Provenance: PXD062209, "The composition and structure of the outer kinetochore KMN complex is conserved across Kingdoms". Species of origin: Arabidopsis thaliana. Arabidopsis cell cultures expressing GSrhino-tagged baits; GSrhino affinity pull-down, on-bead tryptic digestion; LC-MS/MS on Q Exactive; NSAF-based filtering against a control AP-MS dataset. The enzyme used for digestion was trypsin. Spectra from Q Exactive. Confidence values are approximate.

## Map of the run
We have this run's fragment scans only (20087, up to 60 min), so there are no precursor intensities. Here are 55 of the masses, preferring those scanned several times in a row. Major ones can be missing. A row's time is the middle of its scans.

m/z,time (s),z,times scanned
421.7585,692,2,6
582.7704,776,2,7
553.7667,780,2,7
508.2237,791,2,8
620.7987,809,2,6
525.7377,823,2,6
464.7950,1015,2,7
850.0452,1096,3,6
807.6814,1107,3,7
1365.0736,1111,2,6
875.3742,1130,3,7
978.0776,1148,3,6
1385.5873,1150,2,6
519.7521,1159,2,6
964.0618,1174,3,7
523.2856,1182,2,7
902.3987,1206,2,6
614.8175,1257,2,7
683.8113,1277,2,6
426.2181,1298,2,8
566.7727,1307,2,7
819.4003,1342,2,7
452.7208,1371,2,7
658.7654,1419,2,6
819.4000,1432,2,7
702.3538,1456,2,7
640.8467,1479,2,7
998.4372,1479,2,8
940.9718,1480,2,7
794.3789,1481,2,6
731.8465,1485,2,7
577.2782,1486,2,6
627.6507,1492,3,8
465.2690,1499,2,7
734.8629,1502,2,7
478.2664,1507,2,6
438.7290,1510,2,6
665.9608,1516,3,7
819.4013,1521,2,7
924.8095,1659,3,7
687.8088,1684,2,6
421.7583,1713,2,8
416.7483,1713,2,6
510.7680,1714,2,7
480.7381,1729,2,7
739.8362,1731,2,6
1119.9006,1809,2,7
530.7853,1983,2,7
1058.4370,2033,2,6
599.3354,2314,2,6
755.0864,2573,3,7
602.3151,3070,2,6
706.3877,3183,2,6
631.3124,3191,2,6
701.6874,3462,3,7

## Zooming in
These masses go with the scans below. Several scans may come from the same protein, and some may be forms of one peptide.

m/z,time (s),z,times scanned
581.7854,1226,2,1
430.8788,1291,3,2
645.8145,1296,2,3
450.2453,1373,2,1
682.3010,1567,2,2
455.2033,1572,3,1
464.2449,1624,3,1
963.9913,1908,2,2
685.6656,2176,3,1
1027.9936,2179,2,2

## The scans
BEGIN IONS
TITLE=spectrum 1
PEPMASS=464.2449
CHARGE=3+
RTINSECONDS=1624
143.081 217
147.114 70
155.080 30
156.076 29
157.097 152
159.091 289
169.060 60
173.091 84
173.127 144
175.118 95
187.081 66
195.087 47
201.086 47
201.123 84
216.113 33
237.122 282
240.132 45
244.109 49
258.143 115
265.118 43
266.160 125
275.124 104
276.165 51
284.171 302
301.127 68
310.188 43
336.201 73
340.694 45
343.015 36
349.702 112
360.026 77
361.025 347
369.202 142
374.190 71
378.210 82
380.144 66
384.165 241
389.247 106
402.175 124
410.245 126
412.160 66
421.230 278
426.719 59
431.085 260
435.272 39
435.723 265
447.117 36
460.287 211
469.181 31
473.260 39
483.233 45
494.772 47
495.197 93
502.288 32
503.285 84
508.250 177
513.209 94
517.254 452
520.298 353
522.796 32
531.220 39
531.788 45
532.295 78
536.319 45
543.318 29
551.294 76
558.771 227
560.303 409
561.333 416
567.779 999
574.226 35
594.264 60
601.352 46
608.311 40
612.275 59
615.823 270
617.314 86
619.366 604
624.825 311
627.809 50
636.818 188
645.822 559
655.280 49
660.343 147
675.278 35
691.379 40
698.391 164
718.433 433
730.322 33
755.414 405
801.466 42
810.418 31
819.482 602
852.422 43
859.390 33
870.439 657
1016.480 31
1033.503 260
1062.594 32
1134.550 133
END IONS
Ion assignments: b2 143.081, y1 147.114, imm(W) 159.091, y2-H2O 266.160, y2 284.171, int. GGW 301.127, y5^2 310.188, int. VVH 336.201, int. VHH 374.190, int. GGWT 402.175, y7^2 410.245, y3 421.230, int. VVVH 435.272, int. VVHH 473.260, y8-NH3^2 494.772, y4-H2O 502.288, y8^2 503.285, y4 520.298, y9-H2O^2 522.796, y9^2 531.788, y10-H2O^2 551.294, y10^2 560.303, y11-H2O^2 615.823, y5 619.366, y11^2 624.825, b7-H2O 655.280, y12^2 660.343, y6 718.433, y7-H2O 801.466, y7 819.482
Possible peptides:
1. AAEGGWTVVVHHK (0.99)

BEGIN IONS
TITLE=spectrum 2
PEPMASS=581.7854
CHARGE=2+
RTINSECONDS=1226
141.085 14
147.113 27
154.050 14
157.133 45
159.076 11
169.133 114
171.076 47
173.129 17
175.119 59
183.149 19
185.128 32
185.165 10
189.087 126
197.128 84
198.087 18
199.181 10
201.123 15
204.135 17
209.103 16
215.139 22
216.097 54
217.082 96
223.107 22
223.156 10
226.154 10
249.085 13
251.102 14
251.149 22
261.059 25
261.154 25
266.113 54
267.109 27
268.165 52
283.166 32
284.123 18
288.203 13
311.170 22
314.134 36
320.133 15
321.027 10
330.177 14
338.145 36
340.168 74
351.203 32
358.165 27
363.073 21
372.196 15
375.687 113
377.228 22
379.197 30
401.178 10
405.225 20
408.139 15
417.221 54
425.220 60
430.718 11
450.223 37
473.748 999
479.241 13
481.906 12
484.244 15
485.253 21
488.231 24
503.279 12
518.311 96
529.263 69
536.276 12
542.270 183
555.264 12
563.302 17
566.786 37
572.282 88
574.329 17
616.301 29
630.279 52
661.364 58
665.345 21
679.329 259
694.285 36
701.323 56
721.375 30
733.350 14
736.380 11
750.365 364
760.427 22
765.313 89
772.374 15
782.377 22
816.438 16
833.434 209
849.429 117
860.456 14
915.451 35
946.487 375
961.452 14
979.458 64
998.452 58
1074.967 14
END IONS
Ion assignments: int. PV-CO 169.133, y1 175.119, a2 189.087, int. PV 197.128, int. AH 209.103, b2 217.082, int. PVA 268.165, b3 314.134, y5^2 340.168, y6^2 375.687, int. PVAH 405.225, y7^2 425.220, y8^2 473.748, b5 484.244, y3 485.253, y9-H2O^2 529.263, y4 542.270, y5 679.329, y6 750.365, y7 849.429, y8 946.487
Possible peptides:
1. SEPVAHGFYR (0.99)

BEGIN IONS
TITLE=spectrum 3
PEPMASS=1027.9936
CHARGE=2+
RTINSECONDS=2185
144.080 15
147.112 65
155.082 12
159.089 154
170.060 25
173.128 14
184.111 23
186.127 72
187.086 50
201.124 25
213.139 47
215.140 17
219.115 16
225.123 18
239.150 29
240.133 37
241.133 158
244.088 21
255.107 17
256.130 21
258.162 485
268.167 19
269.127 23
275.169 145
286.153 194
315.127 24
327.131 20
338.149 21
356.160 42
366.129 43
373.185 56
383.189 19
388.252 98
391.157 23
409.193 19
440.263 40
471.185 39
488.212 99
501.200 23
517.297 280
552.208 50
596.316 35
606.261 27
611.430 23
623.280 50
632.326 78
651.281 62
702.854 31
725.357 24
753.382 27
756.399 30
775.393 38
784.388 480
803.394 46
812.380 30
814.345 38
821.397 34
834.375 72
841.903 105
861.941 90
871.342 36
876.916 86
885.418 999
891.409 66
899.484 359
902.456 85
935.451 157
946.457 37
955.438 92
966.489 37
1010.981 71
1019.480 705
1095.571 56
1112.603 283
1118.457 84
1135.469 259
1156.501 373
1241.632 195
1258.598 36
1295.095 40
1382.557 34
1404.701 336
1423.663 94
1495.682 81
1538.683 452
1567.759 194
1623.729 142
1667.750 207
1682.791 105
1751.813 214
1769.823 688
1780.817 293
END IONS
Ion assignments: y1 147.112, int. PG 155.082, imm(W) 159.089, a2 258.162, int. PGL 268.167, y2 275.169, b2 286.153, int. YY 327.131, int. SDY 366.129, b3 373.185, int. PGLD 383.189, y3 388.252, b4 488.212, y4 517.297, a5 623.280, y5 632.326, b5 651.281, y12^2 702.854, y13-H2O^2 775.393, y13^2 784.388, b6 814.345, b14^2 834.375, y14^2 841.903, y15-NH3^2 876.916, y15^2 885.418, y8 899.484, precursor-NH3^2 1019.480, y10-NH3 1095.571, y10 1112.603, b9 1156.501, y11 1241.632, y12 1404.701, b12 1423.663, b13 1538.683, y13 1567.759, b14 1667.750, y14 1682.791, y15-H2O 1751.813, y15 1769.823, b15 1780.817
Possible peptides:
1. WVSDYYEGRPGLDELQK (0.99)

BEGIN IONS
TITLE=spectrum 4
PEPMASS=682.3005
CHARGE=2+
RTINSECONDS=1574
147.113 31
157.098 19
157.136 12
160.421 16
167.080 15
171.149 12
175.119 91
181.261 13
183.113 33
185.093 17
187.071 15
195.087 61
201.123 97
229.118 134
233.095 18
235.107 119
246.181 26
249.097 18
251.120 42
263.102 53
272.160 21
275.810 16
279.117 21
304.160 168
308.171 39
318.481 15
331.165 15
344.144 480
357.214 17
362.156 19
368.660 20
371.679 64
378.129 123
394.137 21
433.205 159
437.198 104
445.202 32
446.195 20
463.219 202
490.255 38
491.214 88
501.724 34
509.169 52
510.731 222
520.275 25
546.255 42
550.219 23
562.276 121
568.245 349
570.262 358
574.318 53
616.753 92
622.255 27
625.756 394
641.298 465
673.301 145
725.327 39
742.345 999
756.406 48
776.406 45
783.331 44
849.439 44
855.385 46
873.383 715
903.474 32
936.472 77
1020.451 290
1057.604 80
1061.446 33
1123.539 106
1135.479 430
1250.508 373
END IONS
Ion assignments: y1 175.119, a2 201.123, b2 229.118, int. MT 233.095, int. DF-CO 235.107, int. FM-CO 251.120, int. DF 263.102, int. FM 279.117, y2 304.160, b3 344.144, y6^2 371.679, int. DDF 378.129, y3 433.205, y7^2 437.198, a4 463.219, b4 491.214, y8-H2O^2 501.724, int. DDFM 509.169, y8^2 510.731, y9^2 568.245, y4 570.262, y10-H2O^2 616.753, b5 622.255, y10^2 625.756, y5 641.298, precursor-H2O^2 673.301, y6-NH3 725.327, y6 742.345, y7-H2O 855.385, y7 873.383, y8 1020.451, y9 1135.479, y10 1250.508
Possible peptides:
1. IDDFMTAHEER (0.99)

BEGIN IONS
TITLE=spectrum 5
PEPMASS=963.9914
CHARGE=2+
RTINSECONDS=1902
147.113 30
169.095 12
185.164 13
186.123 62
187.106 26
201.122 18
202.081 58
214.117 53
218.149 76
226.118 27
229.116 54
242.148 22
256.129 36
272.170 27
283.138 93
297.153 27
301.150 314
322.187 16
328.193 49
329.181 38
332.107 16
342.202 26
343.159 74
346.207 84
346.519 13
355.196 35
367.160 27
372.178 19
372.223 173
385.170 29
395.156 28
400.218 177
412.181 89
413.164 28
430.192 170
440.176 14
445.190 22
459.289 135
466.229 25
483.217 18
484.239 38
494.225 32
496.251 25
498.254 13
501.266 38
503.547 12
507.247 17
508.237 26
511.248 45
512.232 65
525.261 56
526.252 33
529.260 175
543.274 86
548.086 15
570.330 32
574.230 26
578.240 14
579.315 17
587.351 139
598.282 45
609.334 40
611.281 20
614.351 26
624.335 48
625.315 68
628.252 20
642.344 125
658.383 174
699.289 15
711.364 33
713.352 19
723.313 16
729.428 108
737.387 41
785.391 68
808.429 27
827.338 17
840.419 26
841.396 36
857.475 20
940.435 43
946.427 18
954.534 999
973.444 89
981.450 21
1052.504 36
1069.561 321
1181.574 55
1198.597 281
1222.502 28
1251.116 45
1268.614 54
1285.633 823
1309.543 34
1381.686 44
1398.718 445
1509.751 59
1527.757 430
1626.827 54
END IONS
Ion assignments: y1 147.113, b2-H2O 169.095, int. NV-CO 186.123, b2 187.106, y2-NH3 201.122, int. SN 202.081, int. NV 214.117, y2 218.149, int. PQ 226.118, int. VE 229.116, int. QL 242.148, b3-H2O 283.138, int. PQA 297.153, b3 301.150, y3-NH3 329.181, int. SED 332.107, int. VEL 342.202, int. NVE 343.159, y3 346.207, a4 372.223, b4 400.218, int. DPQA 412.181, int. SNVE 430.192, int. LSED 445.190, y4 459.289, int. PQAAQ 496.251, a5 501.266, b5-H2O 511.248, b5-NH3 512.232, b5 529.260, y5 587.351, int. PQAAQL 609.334, a6 614.351, b6-H2O 624.335, b6-NH3 625.315, b6 642.344, y6 658.383, b7-H2O 711.364, y7 729.428, b8-NH3 841.396, y8 857.475, y9 954.534, b9 973.444, y10 1069.561, y11-NH3 1181.574, y11 1198.597, y12-NH3 1268.614, y12 1285.633, y13-NH3 1381.686, y13 1398.718, y14-H2O 1509.751, y14 1527.757, y15 1626.827
Possible peptides:
1. VSNVELSEDPQAAQLQAK (0.99)

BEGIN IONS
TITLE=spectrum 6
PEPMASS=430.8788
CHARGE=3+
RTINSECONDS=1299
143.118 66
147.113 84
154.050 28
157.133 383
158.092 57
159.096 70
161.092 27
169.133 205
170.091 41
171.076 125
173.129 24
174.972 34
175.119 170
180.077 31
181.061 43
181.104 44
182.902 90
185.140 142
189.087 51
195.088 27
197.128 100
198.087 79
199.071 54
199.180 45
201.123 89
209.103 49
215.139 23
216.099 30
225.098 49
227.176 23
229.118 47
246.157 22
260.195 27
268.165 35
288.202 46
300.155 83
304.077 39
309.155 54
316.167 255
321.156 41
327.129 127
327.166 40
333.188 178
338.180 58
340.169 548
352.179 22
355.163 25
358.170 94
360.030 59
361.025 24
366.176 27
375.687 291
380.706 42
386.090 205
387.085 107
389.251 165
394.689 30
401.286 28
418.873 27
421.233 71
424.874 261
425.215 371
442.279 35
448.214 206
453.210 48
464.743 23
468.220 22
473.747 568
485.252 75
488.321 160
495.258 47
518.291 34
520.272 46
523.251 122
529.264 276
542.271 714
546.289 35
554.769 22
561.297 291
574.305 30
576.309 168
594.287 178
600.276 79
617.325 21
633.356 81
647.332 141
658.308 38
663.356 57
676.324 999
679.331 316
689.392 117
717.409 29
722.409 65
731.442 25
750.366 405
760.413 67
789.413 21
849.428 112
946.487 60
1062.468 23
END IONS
Compared with scan 2, this peptide measures about 128.06 Da heavier. Recurring here: scan 2's y4, y5, y5^2, y6, y6^2, y7, y8 and y8^2.
Ion assignments: y1-NH3 158.092, int. PV-CO 169.133, y1 175.119, int. HG 195.088, int. PV 197.128, b2-H2O 198.087, b2-NH3 199.071, int. AH 209.103, b2 216.099, int. PVA 268.165, y8^3 316.167, y2-NH3 321.156, b3-H2O 327.129, y2 338.180, y5^2 340.169, b7-H2O^2 366.176, y6^2 375.687, b8-H2O^2 394.689, precursor-H2O^3 424.874, y3-NH3 468.220, y8^2 473.747, y3 485.252, b5-H2O 523.251, y9-H2O^2 529.264, y4 542.271, b6-H2O 594.287, y5 679.331, y6 750.366, y7 849.428, y8 946.487
Possible peptides:
1. QSEPVAHGFYR (0.99)

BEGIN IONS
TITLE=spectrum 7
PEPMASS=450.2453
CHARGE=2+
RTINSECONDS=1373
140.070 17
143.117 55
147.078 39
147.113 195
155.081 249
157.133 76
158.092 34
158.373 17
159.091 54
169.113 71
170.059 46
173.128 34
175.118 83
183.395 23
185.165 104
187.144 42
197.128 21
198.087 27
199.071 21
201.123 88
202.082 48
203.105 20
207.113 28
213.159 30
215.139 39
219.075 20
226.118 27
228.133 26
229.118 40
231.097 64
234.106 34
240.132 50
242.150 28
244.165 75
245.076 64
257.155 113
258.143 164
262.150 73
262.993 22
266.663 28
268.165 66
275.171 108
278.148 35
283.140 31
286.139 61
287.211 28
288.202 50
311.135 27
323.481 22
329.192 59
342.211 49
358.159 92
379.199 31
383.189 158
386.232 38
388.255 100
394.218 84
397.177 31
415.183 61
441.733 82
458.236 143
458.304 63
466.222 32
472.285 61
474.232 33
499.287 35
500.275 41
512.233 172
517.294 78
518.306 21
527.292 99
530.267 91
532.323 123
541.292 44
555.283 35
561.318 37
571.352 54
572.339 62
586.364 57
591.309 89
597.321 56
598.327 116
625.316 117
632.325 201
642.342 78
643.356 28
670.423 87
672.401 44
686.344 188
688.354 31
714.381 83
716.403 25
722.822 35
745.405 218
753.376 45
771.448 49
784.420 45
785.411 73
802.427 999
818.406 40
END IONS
Relative to scan 3, the neutral mass is about 1155.50 Da lighter. Shared peaks include that scan's y1, y2, y3, y4 and y5. Moved by the same mass: scan 3's b12 to 268.165 (b3 here), b13 to 383.189 (b4 here), b15 to 625.316 (b6 here).
Ion assignments: y1 147.113, b2 155.081, int. LD-CO 201.123, int. LD 229.118, int. LQ 242.150, int. DE 245.076, y2-NH3 258.143, b3 268.165, y2 275.171, int. GLD 286.139, int. LDE 358.159, b4 383.189, y3 388.255, int. GLDE 415.183, precursor-NH3^2 441.733, y4-H2O 499.287, y4-NH3 500.275, b5 512.233, y4 517.294, a6 597.321, b6 625.316, y5 632.325, y6 745.405, b7 753.376, y7-H2O 784.420, y7 802.427
Possible peptides:
1. PGLDELQK (0.99)

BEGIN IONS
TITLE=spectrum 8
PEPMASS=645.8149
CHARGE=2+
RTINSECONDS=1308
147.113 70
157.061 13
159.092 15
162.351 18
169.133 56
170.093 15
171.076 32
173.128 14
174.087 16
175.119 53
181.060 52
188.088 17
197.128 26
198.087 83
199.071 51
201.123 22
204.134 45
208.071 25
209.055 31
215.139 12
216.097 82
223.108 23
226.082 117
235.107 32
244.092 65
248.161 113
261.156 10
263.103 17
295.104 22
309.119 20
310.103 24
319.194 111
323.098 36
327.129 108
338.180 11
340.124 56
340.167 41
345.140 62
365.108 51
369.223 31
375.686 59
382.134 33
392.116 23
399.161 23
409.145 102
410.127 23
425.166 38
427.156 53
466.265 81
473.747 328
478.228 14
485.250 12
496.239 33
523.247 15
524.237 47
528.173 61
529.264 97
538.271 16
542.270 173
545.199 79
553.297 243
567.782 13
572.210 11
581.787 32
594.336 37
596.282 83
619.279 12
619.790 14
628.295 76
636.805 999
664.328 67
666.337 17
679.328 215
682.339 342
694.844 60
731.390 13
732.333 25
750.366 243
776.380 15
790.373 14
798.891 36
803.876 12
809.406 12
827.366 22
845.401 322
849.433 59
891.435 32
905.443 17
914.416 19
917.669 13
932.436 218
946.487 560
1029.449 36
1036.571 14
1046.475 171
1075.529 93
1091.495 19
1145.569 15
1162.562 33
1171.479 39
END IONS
The same neutral mass as scan 6, in a different charge state and at about the same time. Recurring here: scan 6's y4, y5, y5^2, y6, y6^2, y7, y8 and y8^2.
Ion assignments: int. PV-CO 169.133, y1 175.119, int. PV 197.128, b2-H2O 198.087, b2-NH3 199.071, b2 216.097, b3-H2O 327.129, y2 338.180, y5^2 340.167, b3 345.140, y6^2 375.686, b4-NH3 425.166, y8^2 473.747, y3 485.250, b5-H2O 523.247, b5-NH3 524.237, y9-H2O^2 529.264, y9^2 538.271, y4 542.270, y10^2 581.787, precursor-H2O^2 636.805, y5 679.328, b7-NH3 732.333, y6 750.366, y7 849.433, y8 946.487, y9 1075.529, y10 1162.562
Possible peptides:
1. QSEPVAHGFYR (0.99)

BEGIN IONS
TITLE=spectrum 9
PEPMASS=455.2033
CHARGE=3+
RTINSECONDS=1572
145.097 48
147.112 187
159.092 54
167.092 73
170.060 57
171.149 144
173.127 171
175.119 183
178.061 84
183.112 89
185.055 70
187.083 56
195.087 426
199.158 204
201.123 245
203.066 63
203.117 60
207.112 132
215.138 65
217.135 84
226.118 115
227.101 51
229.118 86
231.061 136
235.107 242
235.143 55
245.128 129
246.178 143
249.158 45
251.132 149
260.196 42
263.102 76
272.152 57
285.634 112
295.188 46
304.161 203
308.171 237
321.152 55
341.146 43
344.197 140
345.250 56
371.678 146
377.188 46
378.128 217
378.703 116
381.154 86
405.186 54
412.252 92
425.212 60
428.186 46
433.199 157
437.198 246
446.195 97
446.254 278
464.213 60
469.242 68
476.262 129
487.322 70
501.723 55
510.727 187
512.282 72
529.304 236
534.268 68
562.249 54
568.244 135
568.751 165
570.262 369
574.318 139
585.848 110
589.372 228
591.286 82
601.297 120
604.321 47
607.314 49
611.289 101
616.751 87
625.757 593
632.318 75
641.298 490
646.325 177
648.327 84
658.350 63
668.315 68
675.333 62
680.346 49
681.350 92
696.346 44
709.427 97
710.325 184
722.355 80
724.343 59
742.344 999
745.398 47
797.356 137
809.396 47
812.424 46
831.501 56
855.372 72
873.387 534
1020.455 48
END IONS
Same neutral mass as scan 4, in a different charge state and at about the same time. The peaks in common include that scan's y6, y6^2, y7, y7^2, y8, y8^2, y9^2 and y10^2.
Ion assignments: y1 175.119, a2 201.123, b2 229.118, y4^2 285.634, y2 304.161, y5^2 321.152, y6^2 371.678, int. DDF 378.128, y3 433.199, y7^2 437.198, y8-H2O^2 501.723, y8^2 510.727, y9^2 568.244, y4 570.262, y10-H2O^2 616.751, y10^2 625.757, y5 641.298, y6 742.344, y7-H2O 855.372, y7 873.387, y8 1020.455
Possible peptides:
1. IDDFMTAHEER (0.99)

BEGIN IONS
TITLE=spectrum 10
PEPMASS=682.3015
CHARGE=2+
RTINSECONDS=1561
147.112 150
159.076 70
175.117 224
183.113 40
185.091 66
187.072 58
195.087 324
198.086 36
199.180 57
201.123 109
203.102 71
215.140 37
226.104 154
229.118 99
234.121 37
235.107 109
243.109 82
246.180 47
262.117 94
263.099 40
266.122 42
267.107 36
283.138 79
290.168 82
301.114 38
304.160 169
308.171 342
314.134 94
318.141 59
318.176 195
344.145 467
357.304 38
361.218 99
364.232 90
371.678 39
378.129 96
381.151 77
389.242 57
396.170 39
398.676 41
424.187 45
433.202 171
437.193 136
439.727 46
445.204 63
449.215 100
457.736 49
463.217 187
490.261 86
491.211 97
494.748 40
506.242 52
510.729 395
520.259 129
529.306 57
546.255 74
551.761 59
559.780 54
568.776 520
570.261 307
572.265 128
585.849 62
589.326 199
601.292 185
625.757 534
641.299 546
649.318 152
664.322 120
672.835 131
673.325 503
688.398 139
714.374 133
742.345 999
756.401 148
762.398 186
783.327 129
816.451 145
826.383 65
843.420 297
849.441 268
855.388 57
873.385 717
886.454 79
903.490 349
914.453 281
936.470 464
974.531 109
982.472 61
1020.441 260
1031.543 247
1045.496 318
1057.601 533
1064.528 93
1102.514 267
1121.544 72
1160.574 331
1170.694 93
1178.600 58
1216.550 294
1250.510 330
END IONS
Same neutral mass as scan 9, at another charge and at about the same time. The peaks in common include that scan's y5, y6, y6^2, y7, y7^2, y8, y8^2 and y10^2.
Ion assignments: y1 175.117, a2 201.123, b2 229.118, y2 304.160, b3 344.145, y6^2 371.678, int. DDF 378.129, y3 433.202, y7^2 437.193, a4 463.217, b4 491.211, y8^2 510.729, y4 570.261, y10^2 625.757, y5 641.299, y6 742.345, y7 873.385, y8 1020.441, y10 1250.510
Possible peptides:
1. IDDFMTAHEER (0.99)
Likely also present: RLESDLEAMGNK (2+), giving y1 147.112, y3 318.176, y4 449.215, b5 601.292, b6 714.374, b7 843.420, b8 914.453, b9 1045.496, b10 1102.514

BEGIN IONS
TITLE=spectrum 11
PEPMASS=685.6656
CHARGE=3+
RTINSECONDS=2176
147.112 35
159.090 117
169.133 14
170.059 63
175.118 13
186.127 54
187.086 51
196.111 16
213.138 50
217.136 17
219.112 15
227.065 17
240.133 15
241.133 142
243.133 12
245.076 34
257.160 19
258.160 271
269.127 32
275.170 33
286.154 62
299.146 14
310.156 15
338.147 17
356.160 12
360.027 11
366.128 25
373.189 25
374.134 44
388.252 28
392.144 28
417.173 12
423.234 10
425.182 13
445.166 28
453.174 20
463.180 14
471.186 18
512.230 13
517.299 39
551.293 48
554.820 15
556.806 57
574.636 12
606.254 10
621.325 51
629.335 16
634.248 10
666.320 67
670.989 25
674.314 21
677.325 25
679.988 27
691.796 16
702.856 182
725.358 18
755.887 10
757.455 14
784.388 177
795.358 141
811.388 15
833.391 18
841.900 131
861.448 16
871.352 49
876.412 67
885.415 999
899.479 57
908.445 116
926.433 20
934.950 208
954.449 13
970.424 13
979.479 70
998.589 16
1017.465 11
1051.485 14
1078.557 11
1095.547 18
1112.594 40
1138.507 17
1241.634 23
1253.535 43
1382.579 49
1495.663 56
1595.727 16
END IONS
The same neutral mass as scan 3, at another charge and at about the same time. Shared peaks include scan 3's y4, y8, y10, y11, y12^2, y13^2, y14^2 and y15^2.
Ion assignments: y1 147.112, imm(W) 159.090, int. DE-H2O 227.065, int. EL 243.133, int. DE 245.076, y2-H2O 257.160, a2 258.160, y2 275.170, b2 286.154, int. SDY 366.128, b3 373.189, y3 388.252, int. PGLDE 512.230, y4 517.299, y10^2 556.806, y11^2 621.325, precursor-NH3^3 679.988, y12^2 702.856, y13^2 784.388, y14-NH3^2 833.391, y14^2 841.900, y15-H2O^2 876.412, y15^2 885.415, y8 899.479, y16-NH3^2 926.433, y16^2 934.950, y10 1112.594, y11 1241.634
Possible peptides:
1. WVSDYYEGRPGLDELQK (0.99)

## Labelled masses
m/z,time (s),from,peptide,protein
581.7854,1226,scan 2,SEPVAHGFYR,RRP7
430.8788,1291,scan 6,QSEPVAHGFYR,RRP7
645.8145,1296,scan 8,QSEPVAHGFYR,RRP7
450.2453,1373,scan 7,PGLDELQK,RRP7
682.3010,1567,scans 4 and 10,IDDFMTAHEER,RRP7
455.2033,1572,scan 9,IDDFMTAHEER,RRP7
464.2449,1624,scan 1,AAEGGWTVVVHHK,RRP7
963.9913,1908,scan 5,VSNVELSEDPQAAQLQAK,RRP7
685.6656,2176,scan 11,WVSDYYEGRPGLDELQK,RRP7
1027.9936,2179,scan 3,WVSDYYEGRPGLDELQK,RRP7

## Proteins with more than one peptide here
- Scans 1, 2, 3, 4, 5, 6, 7, 8, 9, 10 and 11: 7 peptides of Ribosomal RNA-processing 7 protein (RRP7, A0A1P8BGF0). These scans cover residues 49-66, 195-211, 213-223, 235-247 and 278-288 of its 325 residues.